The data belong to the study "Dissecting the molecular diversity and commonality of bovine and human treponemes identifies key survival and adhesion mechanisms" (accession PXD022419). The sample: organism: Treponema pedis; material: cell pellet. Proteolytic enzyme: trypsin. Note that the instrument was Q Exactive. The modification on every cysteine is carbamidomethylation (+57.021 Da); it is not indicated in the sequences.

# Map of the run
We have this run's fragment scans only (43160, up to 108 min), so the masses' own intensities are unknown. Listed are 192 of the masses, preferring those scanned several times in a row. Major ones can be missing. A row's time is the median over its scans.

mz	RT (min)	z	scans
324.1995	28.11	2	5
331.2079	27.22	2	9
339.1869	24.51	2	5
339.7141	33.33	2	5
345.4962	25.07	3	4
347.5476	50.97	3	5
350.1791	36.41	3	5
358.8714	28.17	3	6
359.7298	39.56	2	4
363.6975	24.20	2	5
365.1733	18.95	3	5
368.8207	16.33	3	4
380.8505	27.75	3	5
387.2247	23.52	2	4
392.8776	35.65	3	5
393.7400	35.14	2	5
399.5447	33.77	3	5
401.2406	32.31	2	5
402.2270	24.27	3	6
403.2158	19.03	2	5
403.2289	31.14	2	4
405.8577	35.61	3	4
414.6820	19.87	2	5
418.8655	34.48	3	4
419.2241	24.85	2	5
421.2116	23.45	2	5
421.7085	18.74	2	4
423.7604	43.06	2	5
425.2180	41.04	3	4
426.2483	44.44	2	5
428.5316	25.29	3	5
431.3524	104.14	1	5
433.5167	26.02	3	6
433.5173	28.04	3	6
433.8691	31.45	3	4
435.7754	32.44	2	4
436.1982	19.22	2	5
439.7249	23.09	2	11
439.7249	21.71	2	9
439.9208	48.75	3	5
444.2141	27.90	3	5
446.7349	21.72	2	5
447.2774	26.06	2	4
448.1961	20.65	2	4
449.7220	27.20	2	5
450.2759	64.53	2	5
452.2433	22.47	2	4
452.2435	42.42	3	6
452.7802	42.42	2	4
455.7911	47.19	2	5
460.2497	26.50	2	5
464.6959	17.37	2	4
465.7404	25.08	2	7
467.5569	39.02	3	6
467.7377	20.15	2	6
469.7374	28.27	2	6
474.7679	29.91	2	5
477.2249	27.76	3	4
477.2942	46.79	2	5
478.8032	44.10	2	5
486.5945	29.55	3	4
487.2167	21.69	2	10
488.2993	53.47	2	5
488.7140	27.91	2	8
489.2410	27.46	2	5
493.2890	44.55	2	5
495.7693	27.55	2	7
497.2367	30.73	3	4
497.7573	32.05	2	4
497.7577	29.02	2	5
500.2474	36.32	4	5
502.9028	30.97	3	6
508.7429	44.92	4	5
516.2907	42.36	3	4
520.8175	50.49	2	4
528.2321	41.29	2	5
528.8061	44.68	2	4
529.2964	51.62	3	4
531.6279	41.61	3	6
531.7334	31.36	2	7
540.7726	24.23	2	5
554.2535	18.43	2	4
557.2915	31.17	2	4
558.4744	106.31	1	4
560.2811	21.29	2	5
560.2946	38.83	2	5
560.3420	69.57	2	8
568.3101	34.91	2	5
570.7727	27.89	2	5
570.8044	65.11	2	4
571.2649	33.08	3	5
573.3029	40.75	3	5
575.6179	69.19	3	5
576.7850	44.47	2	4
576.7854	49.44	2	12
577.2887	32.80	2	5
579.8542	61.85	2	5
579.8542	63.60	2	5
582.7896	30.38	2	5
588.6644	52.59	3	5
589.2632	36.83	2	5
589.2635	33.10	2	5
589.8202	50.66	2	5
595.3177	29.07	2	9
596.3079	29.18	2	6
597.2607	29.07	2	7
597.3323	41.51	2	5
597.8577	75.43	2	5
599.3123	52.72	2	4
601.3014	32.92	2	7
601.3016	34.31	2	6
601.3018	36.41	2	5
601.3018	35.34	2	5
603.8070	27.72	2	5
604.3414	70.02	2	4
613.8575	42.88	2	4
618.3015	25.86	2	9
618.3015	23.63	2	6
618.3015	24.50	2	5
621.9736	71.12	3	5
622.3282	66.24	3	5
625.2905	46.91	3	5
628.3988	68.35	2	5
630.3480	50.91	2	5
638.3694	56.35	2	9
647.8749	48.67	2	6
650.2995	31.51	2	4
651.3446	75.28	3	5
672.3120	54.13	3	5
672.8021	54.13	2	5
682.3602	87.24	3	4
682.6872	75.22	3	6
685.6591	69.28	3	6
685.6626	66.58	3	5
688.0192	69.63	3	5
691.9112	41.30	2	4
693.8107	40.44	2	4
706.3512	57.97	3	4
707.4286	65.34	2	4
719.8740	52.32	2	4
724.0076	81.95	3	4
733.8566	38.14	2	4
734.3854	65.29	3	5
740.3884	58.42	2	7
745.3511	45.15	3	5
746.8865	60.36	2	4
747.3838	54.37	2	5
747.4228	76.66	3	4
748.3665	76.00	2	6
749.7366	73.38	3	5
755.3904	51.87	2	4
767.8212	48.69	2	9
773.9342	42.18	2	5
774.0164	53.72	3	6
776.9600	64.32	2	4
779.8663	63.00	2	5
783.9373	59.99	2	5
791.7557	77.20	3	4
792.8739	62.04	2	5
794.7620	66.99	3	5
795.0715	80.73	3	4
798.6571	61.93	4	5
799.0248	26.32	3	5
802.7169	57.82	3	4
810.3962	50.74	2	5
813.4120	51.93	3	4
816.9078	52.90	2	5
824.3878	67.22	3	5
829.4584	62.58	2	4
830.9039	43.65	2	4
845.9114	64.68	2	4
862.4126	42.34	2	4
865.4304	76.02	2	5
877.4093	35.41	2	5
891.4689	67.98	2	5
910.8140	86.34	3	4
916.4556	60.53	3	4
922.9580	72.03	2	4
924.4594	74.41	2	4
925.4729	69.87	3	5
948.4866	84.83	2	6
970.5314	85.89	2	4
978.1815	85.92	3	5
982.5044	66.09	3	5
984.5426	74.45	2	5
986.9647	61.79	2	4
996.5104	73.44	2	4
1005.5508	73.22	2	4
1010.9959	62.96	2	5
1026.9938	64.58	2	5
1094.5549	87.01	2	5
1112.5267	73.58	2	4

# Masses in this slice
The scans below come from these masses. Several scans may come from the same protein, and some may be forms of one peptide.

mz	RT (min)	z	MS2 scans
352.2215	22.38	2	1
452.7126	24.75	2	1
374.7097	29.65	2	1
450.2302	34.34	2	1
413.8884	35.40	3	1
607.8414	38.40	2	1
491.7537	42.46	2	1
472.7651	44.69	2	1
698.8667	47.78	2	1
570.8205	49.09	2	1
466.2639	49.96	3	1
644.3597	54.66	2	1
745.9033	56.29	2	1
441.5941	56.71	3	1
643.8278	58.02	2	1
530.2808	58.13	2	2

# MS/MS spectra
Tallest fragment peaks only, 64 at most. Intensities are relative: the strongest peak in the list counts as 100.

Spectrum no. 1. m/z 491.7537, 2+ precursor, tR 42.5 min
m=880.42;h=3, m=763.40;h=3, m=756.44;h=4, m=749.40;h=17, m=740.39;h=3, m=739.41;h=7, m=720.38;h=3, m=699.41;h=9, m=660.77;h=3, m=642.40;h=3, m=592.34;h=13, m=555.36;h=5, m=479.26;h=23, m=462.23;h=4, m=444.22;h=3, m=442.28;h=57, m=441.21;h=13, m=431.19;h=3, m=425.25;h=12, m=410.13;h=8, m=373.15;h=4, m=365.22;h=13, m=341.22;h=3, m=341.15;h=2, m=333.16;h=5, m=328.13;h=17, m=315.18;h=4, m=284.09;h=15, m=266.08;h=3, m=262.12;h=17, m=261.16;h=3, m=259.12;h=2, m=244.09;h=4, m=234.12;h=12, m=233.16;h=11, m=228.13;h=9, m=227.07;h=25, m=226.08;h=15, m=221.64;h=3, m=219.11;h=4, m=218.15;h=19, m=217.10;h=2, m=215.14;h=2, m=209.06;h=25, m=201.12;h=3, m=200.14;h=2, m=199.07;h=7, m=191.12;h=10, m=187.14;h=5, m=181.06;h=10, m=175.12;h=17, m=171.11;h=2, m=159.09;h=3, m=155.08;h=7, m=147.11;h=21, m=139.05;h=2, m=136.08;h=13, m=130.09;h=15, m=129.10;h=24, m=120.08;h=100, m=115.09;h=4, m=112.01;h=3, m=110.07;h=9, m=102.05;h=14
Assignments: -
Match: none found

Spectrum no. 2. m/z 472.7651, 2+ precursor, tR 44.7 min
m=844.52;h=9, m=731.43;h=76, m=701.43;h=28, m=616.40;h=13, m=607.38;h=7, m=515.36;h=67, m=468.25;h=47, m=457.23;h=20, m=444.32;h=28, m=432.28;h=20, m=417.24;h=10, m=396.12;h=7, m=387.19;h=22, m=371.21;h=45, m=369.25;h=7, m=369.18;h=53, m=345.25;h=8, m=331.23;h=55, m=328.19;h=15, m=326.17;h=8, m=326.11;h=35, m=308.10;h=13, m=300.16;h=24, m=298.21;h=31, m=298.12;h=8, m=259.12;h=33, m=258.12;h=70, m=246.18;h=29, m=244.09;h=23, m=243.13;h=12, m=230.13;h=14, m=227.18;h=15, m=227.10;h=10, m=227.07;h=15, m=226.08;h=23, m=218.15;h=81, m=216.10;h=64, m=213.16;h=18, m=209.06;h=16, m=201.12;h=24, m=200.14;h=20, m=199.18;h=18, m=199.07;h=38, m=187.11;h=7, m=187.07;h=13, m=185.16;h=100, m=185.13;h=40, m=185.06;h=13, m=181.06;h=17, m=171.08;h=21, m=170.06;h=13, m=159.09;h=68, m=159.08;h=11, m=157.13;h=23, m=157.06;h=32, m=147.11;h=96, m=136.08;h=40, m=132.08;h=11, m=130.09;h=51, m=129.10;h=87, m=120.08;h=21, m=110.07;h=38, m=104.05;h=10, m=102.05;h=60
Assignments: 147.11 (y1 +K) | 218.15 (y2 +A) | 331.23 (y3 +L) | 444.32 (y4 +L) | 515.36 (y5 +A) | 701.43 (y6 +W) | 244.09 (b2 +NE) | 129.10 (y1-H2O) | 130.09 (y1-NH3) | 200.14 (y2-H2O) | 201.12 (y2-NH3) | 226.08 (b2-H2O) | 227.07 (b2-NH3) | 216.10 (a2) | 298.21 (internal-ALL) | 369.25 (internal-ALLA) | 371.21 (internal-WAL) | 102.05 (imm E) | 159.09 (imm W)
Match: NEWALLAK
Reliability: confident
Another precursor seems to contribute: VLDALSVVK, charge 2, m/z 472.30; its peaks: 213.16 (b2) | 246.18 (y2) | 328.19 (b3) | 345.25 (y3) | 432.28 (y4) | 616.40 (y6) | 731.43 (y7) | 844.52 (y8)

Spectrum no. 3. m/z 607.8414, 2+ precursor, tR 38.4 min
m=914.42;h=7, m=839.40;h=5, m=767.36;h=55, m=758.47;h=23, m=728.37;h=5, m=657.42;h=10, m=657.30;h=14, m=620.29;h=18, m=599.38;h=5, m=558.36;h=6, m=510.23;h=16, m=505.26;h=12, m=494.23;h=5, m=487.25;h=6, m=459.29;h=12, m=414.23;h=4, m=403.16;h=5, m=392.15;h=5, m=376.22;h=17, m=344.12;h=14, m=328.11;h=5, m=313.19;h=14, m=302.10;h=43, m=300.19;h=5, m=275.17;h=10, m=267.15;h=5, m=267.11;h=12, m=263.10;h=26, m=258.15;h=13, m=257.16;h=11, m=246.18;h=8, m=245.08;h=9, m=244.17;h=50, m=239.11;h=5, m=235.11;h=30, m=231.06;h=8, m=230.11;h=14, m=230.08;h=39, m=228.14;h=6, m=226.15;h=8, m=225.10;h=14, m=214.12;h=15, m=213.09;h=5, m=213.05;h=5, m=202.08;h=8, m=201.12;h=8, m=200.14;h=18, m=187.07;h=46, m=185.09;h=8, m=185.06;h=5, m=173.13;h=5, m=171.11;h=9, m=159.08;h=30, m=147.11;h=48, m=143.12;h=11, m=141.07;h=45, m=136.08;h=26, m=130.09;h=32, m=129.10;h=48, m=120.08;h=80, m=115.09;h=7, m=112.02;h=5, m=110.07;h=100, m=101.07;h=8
Assignments: 147.11 (y1 +K) | 246.18 (y2 +V) | 459.29 (y4 +NV) | 558.36 (y5 +V) | 657.42 (y6 +V) | 758.47 (y7 +T) | 230.08 (b2 +ND) | 344.12 (b3 +N) | 129.10 (y1-H2O) | 130.09 (y1-NH3) | 213.05 (b2-NH3) | 202.08 (a2)
Match: NDNITVVNVVK
Reliability: confident

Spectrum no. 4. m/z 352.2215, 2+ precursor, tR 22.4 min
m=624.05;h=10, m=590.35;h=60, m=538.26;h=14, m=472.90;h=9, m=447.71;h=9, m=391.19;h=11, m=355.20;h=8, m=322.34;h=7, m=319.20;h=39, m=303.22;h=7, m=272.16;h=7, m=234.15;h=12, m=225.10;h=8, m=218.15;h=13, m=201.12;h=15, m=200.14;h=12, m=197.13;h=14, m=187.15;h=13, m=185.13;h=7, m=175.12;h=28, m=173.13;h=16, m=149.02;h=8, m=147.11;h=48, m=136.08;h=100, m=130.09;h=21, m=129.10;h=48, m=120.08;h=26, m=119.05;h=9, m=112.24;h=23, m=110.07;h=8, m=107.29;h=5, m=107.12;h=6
Assignments: 147.11 (y1 +K) | 218.15 (y2 +A) | 319.20 (y3 +T) | 590.35 (y6 +SAL) | 201.12 (b2 +LS) | 272.16 (b3 +A) | 129.10 (y1-H2O) | 130.09 (y1-NH3) | 200.14 (y2-H2O) | 173.13 (a2)
Match: LSALTAK
Reliability: probable

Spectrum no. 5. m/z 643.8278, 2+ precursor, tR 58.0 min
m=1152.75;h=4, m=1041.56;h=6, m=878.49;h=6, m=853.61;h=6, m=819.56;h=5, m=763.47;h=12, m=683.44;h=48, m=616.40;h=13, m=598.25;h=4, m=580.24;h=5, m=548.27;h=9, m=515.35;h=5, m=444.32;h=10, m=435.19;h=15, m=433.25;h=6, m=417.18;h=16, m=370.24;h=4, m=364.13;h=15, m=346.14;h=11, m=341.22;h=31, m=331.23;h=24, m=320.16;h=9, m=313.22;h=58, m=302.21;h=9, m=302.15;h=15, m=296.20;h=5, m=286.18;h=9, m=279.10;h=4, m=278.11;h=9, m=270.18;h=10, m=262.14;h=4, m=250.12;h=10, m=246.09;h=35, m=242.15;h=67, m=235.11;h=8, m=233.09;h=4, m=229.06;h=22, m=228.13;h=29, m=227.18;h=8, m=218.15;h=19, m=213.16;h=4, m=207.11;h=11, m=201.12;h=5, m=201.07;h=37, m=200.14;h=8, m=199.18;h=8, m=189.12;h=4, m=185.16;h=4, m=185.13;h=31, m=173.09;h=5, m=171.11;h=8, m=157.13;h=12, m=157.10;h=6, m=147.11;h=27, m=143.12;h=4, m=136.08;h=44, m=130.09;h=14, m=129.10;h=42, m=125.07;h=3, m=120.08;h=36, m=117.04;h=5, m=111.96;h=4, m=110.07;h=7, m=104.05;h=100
Assignments: 147.11 (y1 +K) | 218.15 (y2 +A) | 331.23 (y3 +L) | 444.32 (y4 +I) | 515.35 (y5 +A) | 616.40 (y6 +T) | 763.47 (y7 +F) | 878.49 (y8 +D) | 1041.56 (y9 +Y) | 246.09 (b2 +MN) | 129.10 (y1-H2O) | 130.09 (y1-NH3) | 200.14 (y2-H2O) | 201.12 (y2-NH3) | 313.22 (y3-H2O) | 229.06 (b2-NH3) | 286.18 (internal-TAI) | 302.15 (internal-FTA-H2O) | 320.16 (internal-FTA) | 433.25 (internal-FTAI) | 435.19 (internal-DFTA) | 104.05 (imm M) | 120.08 (imm F) | 136.08 (imm Y)
Match: MNYDFTAILAK
Reliability: confident

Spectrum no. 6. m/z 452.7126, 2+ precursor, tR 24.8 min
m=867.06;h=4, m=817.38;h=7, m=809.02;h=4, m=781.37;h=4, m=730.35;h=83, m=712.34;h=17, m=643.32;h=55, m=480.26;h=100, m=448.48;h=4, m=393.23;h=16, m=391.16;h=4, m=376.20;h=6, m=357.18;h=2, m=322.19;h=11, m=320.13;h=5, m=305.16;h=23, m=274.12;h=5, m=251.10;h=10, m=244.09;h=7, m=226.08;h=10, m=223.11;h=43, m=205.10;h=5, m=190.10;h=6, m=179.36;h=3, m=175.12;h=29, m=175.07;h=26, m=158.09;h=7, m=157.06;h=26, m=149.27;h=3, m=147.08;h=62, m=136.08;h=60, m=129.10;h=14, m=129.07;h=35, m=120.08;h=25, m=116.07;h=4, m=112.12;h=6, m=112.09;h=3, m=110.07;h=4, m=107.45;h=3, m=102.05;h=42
Assignments: 175.12 (y1 +R) | 322.19 (y2 +F) | 393.23 (y3 +A) | 480.26 (y4 +S) | 643.32 (y5 +Y) | 730.35 (y6 +S) | 817.38 (y7 +S) | 175.07 (b2 +SS) | 158.09 (y1-NH3) | 305.16 (y2-NH3) | 376.20 (y3-NH3) | 712.34 (y6-H2O) | 157.06 (b2-H2O) | 244.09 (b3-H2O) | 147.08 (a2) | 223.11 (internal-SY-CO) | 251.10 (internal-SY) | 112.09 (imm R-NH3) | 120.08 (imm F) | 136.08 (imm Y)
Match: SSSYSAFR
Reliability: confident

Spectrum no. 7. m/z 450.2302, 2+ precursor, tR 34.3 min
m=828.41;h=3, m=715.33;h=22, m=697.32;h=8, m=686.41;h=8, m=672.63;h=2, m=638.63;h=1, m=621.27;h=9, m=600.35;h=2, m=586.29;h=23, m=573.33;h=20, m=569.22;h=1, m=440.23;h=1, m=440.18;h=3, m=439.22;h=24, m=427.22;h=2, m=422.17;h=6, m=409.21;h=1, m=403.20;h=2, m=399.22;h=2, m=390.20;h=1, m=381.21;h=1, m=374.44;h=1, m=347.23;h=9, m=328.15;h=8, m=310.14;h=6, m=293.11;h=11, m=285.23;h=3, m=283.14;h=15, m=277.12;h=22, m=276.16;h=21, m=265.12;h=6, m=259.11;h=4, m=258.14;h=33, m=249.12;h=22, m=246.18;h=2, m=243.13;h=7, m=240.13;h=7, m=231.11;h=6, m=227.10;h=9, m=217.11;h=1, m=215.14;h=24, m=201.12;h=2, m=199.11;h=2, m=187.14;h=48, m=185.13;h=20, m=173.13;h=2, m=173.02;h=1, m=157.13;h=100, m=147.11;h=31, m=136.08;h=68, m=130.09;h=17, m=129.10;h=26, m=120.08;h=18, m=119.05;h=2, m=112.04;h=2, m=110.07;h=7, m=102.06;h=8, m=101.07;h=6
Assignments: 147.11 (y1 +K) | 276.16 (y2 +E) | 439.22 (y3 +Y) | 586.29 (y4 +F) | 715.33 (y5 +E) | 828.41 (y6 +L) | 185.13 (b2 +AL) | 129.10 (y1-H2O) | 130.09 (y1-NH3) | 258.14 (y2-H2O) | 697.32 (y5-H2O) | 157.13 (a2) | 215.14 (internal-LE-CO) | 243.13 (internal-LE) | 249.12 (internal-EF-CO) | 259.11 (internal-EF-H2O) | 265.12 (internal-YE-CO) | 277.12 (internal-EF) | 293.11 (internal-YE) | 390.20 (internal-LEF) | 569.22 (internal-EFYE) | 102.06 (imm E) | 120.08 (imm F) | 136.08 (imm Y)
Match: ALEFYEK
Reliability: confident

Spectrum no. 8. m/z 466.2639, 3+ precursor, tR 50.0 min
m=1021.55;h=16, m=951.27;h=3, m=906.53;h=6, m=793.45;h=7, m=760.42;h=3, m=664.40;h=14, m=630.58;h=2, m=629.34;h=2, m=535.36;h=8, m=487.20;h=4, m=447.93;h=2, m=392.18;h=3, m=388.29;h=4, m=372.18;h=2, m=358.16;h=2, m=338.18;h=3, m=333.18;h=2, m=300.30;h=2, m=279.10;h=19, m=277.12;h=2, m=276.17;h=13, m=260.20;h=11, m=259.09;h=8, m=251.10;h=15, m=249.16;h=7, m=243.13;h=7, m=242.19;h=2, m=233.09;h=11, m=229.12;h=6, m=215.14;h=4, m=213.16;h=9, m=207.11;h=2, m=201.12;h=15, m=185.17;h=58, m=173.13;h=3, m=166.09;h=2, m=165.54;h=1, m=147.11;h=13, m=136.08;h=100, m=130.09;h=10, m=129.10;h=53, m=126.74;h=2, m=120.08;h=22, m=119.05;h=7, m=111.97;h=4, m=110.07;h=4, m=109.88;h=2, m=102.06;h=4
Assignments: 147.11 (y1 +K) | 260.20 (y2 +L) | 388.29 (y3 +K) | 535.36 (y4 +F) | 664.40 (y5 +E) | 793.45 (y6 +E) | 906.53 (y7 +L) | 1021.55 (y8 +D) | 213.16 (b2 +VI) | 129.10 (y1-H2O) | 130.09 (y1-NH3) | 242.19 (y2-H2O) | 185.17 (a2) | 201.12 (internal-DL-CO) | 215.14 (internal-LE-CO) | 229.12 (internal-DL) | 243.13 (internal-LE) | 251.10 (internal-YD-CO) | 259.09 (internal-EE) | 276.17 (internal-FK) | 277.12 (internal-EF) | 279.10 (internal-YD) | 358.16 (internal-DLE) | 372.18 (internal-LEE) | 392.18 (internal-IYD) | 487.20 (internal-DLEE) | 102.06 (imm E) | 120.08 (imm F) | 136.08 (imm Y)
Match: VIYDLEEFKLK
Reliability: confident

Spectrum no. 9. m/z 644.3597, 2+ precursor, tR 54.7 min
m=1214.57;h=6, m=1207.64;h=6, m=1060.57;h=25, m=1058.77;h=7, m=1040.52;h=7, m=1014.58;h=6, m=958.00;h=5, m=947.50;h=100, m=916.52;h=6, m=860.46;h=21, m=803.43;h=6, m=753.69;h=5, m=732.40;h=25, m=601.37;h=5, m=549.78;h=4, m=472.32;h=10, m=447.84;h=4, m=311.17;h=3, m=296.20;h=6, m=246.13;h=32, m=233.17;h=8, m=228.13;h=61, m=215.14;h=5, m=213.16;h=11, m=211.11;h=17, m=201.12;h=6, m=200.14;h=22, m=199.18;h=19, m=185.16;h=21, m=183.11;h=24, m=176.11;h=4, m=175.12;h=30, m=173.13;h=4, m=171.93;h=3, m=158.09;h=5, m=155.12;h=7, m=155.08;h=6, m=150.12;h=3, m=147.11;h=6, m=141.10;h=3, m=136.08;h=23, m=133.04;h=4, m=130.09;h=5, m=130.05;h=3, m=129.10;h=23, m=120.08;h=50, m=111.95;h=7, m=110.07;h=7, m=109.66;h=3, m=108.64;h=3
Assignments: 175.12 (y1 +R) | 472.32 (y4 +LAL) | 601.37 (y5 +E) | 732.40 (y6 +M) | 860.46 (y7 +Q) | 947.50 (y8 +S) | 228.13 (b2 +LN) | 158.09 (y1-NH3) | 211.11 (b2-NH3) | 200.14 (a2) | 173.13 (internal-IS-CO) | 183.11 (internal-IS-H2O) | 201.12 (internal-IS)
Match: LNISQMELALR
Reliability: confident

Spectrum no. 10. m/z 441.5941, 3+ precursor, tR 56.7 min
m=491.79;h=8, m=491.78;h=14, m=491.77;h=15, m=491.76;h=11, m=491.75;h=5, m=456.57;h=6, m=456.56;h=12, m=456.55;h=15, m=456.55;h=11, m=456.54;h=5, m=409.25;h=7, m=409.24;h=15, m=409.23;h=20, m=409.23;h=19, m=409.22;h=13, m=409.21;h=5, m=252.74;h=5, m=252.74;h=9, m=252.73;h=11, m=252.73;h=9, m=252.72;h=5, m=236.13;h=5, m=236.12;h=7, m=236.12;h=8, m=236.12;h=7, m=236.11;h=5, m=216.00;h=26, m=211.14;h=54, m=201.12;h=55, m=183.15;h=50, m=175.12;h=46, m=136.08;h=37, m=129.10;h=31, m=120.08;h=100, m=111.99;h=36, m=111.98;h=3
Assignments: -
Match: no peptide assigned

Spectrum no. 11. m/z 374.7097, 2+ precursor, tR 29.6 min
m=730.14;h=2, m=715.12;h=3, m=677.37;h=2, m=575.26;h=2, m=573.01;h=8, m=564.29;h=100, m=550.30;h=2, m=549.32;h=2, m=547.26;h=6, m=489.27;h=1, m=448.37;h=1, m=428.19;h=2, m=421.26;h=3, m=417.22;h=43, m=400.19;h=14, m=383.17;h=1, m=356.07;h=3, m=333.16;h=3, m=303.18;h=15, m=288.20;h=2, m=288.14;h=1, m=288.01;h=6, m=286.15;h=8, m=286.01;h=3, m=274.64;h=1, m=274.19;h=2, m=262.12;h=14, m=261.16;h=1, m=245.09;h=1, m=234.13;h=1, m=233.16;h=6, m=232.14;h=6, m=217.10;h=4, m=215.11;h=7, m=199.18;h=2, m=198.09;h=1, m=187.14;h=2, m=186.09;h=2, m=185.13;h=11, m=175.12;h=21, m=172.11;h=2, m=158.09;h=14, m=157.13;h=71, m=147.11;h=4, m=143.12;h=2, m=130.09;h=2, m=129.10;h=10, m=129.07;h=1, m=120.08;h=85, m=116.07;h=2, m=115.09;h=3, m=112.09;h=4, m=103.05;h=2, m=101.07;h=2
Assignments: 175.12 (y1 +R) | 232.14 (y2 +G) | 303.18 (y3 +A) | 417.22 (y4 +N) | 564.29 (y5 +F) | 677.37 (y6 +L) | 185.13 (b2 +AL) | 158.09 (y1-NH3) | 215.11 (y2-NH3) | 286.15 (y3-NH3) | 400.19 (y4-NH3) | 547.26 (y5-NH3) | 157.13 (a2) | 101.07 (internal-AG-CO) | 129.07 (internal-AG) | 186.09 (internal-NA) | 233.16 (internal-LF-CO) | 234.13 (internal-FN-CO) | 261.16 (internal-LF) | 262.12 (internal-FN) | 333.16 (internal-FNA) | 112.09 (imm R-NH3) | 120.08 (imm F)
Match: ALFNAGR
Reliability: confident

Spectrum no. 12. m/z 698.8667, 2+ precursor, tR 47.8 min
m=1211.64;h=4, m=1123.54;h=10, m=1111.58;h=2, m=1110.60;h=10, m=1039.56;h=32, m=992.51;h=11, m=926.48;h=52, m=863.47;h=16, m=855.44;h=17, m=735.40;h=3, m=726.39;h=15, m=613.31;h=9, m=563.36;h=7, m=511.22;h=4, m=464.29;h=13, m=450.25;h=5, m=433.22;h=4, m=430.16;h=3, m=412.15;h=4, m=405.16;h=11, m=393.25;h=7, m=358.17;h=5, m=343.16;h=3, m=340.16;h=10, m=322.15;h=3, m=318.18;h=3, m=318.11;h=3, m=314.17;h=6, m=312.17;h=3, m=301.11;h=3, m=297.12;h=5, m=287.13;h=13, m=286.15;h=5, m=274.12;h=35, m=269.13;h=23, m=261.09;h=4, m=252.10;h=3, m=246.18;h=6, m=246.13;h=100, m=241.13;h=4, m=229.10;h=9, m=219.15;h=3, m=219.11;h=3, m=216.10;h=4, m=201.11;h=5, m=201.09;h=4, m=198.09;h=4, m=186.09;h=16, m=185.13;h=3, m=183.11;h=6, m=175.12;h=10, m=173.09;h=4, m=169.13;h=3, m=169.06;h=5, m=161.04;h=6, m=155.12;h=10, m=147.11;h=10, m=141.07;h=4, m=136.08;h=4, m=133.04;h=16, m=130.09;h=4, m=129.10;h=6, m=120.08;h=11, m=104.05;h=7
Assignments: 175.12 (y1 +R) | 450.25 (y3 +FQ) | 613.31 (y4 +Y) | 726.39 (y5 +I) | 855.44 (y6 +E) | 926.48 (y7 +A) | 1039.56 (y8 +I) | 1110.60 (y9 +A) | 1211.64 (y10 +T) | 186.09 (b2 +AN) | 287.13 (b3 +T) | 358.17 (b4 +A) | 286.15 (y2-NH3) | 433.22 (y3-NH3) | 169.06 (b2-NH3) | 269.13 (b3-H2O) | 340.16 (b4-H2O) | 314.17 (internal-IAE) | 120.08 (imm F) | 136.08 (imm Y)
Match: ANTAIAEIYFQR
Reliability: confident
Another precursor seems to contribute: CLMEGAGDVAFVK, charge 2, m/z 698.83; its peaks: 147.11 (y1) | 246.18 (y2) | 274.12 (b2) | 393.25 (y3) | 405.16 (b3) | 464.29 (y4) | 563.36 (y5) | 735.40 (y7) | 863.47 (y9) | 992.51 (y10)

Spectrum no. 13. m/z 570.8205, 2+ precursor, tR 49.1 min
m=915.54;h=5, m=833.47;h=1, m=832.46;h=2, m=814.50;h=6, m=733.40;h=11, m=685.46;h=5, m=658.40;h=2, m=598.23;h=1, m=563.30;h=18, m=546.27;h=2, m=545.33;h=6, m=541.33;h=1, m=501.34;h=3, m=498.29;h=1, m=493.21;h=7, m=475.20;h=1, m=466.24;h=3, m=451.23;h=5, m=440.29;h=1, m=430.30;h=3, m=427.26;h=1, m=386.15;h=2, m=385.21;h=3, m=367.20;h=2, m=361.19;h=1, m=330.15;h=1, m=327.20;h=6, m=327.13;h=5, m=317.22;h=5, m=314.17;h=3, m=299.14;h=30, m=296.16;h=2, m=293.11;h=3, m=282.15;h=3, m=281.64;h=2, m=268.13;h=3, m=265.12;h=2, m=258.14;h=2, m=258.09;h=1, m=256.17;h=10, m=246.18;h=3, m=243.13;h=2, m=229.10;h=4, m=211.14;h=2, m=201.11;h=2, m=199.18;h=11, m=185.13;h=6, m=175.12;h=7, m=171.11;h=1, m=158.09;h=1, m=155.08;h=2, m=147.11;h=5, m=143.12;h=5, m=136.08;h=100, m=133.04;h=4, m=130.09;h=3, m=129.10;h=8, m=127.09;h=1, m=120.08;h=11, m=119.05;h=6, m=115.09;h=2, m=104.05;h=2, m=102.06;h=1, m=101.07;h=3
Assignments: 147.11 (y1 +K) | 246.18 (y2 +V) | 317.22 (y3 +A) | 430.30 (y4 +L) | 501.34 (y5 +A) | 685.46 (y7 +LA) | 814.50 (y8 +E) | 327.13 (b2 +YY) | 129.10 (y1-H2O) | 130.09 (y1-NH3) | 299.14 (a2) | 143.12 (internal-AV-CO) | 171.11 (internal-AV) | 185.13 (internal-LA) | 243.13 (internal-EL) | 256.17 (internal-LAA) | 265.12 (internal-YE-CO) | 293.11 (internal-YE) | 296.16 (internal-ELA-H2O) | 314.17 (internal-ELA) | 327.20 (internal-AALA) | 385.21 (internal-ELAA) | 102.06 (imm E) | 136.08 (imm Y)
Match: YYELAALAVK
Reliability: confident

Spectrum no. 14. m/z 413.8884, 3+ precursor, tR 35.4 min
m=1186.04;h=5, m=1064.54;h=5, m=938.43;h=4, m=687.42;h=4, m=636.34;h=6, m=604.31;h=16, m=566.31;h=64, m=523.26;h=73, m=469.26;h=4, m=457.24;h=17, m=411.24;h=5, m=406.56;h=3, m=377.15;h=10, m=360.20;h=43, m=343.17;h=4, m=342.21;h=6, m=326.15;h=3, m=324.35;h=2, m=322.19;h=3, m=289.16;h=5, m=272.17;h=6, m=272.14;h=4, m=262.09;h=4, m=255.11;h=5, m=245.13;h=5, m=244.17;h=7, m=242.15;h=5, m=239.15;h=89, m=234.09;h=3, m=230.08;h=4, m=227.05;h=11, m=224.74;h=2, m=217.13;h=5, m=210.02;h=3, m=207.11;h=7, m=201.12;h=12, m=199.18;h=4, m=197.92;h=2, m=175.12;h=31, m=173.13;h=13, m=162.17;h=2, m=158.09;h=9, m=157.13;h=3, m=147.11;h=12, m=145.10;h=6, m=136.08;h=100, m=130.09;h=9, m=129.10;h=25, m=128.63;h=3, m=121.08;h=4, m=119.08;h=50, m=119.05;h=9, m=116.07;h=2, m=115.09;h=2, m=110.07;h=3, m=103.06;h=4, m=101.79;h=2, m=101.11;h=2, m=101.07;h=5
Assignments: 175.12 (y1 +R) | 289.16 (y2 +N) | 360.20 (y3 +A) | 523.26 (y4 +Y) | 636.34 (y5 +L) | 342.21 (b3 +KVN) | 457.24 (b4 +D) | 604.31 (b5 +F) | 158.09 (y1-NH3) | 272.14 (y2-NH3) | 343.17 (y3-NH3) | 101.11 (a1) | 230.08 (internal-ND) | 377.15 (internal-NDF) | 136.08 (imm Y)
Match: KVNDFLYANR
Reliability: confident

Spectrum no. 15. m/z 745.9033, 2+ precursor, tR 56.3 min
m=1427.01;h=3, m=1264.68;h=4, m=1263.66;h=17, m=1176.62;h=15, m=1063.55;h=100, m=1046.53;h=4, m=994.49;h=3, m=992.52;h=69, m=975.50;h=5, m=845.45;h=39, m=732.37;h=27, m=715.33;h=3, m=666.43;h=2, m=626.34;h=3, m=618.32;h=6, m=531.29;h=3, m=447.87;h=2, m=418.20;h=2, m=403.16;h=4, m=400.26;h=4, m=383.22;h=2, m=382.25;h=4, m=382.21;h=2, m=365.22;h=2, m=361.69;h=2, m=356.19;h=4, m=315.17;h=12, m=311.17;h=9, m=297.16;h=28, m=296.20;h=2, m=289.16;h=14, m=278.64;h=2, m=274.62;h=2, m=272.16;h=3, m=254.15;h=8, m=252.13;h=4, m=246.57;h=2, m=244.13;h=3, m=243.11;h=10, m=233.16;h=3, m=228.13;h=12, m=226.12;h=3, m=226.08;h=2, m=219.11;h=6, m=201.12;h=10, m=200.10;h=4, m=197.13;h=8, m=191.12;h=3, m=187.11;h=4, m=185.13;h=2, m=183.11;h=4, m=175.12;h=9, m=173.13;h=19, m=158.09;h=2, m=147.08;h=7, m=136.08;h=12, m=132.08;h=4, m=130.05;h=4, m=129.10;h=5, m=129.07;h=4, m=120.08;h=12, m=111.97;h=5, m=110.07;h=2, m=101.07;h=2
Assignments: 175.12 (y1 +R) | 289.16 (y2 +N) | 418.20 (y3 +E) | 531.29 (y4 +I) | 618.32 (y5 +S) | 732.37 (y6 +N) | 845.45 (y7 +I) | 992.52 (y8 +F) | 1063.55 (y9 +A) | 1176.62 (y10 +I) | 1263.66 (y11 +S) | 129.07 (b2 +AG) | 228.13 (b3 +V) | 315.17 (b4 +S) | 158.09 (y1-NH3) | 715.33 (y6-NH3) | 975.50 (y8-NH3) | 1046.53 (y9-NH3) | 297.16 (b4-H2O) | 101.07 (a2) | 173.13 (internal-SI-CO) | 183.11 (internal-SI-H2O) | 185.13 (internal-IA) | 187.11 (internal-VS) | 191.12 (internal-AF-CO) | 201.12 (internal-SI) | 219.11 (internal-AF) | 226.12 (internal-GVS-H2O) | 244.13 (internal-GVS) | 254.15 (internal-SIA-H2O) | 272.16 (internal-SIA) | 120.08 (imm F)
Match: AGVSIAFINSIENR
Reliability: confident

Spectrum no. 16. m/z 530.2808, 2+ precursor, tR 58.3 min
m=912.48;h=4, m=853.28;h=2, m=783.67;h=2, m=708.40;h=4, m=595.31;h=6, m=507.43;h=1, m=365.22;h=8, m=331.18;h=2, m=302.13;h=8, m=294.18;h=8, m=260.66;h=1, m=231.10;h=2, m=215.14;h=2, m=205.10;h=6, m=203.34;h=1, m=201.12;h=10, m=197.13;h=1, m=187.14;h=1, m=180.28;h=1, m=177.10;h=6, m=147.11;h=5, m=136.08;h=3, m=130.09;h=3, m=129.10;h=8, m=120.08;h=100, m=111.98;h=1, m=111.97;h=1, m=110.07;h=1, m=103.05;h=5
Assignments: 147.11 (y1 +K) | 294.18 (y2 +F) | 365.22 (y3 +A) | 595.31 (y5 +TE) | 708.40 (y6 +L) | 912.48 (y8 +GF) | 205.10 (b2 +FG) | 129.10 (y1-H2O) | 130.09 (y1-NH3) | 177.10 (a2) | 187.14 (internal-LT-CO) | 197.13 (internal-LT-H2O) | 215.14 (internal-LT) | 231.10 (internal-TE) | 302.13 (internal-TEA) | 120.08 (imm F)
Match: FGFLTEAFK
Reliability: confident

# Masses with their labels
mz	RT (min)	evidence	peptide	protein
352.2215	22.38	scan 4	LSALTAK	TPR protein (S6A4F4)
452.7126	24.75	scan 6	SSSYSAFR	TPR protein (S6A4F4)
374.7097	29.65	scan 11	ALFNAGR	TPR protein (S6A4F4)
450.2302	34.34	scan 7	ALEFYEK	TPR protein (S6A4F4)
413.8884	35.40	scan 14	KVNDFLYANR	TPR protein (S6A4F4)
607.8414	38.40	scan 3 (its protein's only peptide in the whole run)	NDNITVVNVVK	Lipoprotein (S5ZSA0) (rests on one peptide)
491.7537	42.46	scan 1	unassigned	-
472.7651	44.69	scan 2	NEWALLAK	TPR protein (S6A4F4)
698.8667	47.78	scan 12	ANTAIAEIYFQR	TPR protein (S6A4F4)
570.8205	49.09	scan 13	YYELAALAVK	TPR protein (S6A4F4)
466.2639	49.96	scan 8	VIYDLEEFKLK	TPR protein (S6A4F4)
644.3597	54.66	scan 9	LNISQMELALR	DNA-binding protein (S5ZSQ4)
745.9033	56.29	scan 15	AGVSIAFINSIENR	DNA-binding protein (S5ZSQ4)
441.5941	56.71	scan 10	unassigned	-
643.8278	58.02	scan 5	MNYDFTAILAK	DNA-binding protein (S5ZSQ4)
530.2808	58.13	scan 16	FGFLTEAFK	aspS

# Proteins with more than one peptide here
- Scans 2, 4, 6, 7, 8, 11, 12, 13 and 14: 9 peptides of TPR protein (TPE_1922, S6A4F4, Treponema pedis). These scans cover residues 14-23, 61-71, 110-116, 118-137, 146-155, 180-186, 199-205 and 230-237 of its 248 residues.
- Scans 5, 9 and 15: 3 peptides of DNA-binding protein (TPE_0634, S5ZSQ4, Treponema pedis). These scans cover residues 1-11 and 20-44 of its 110 residues.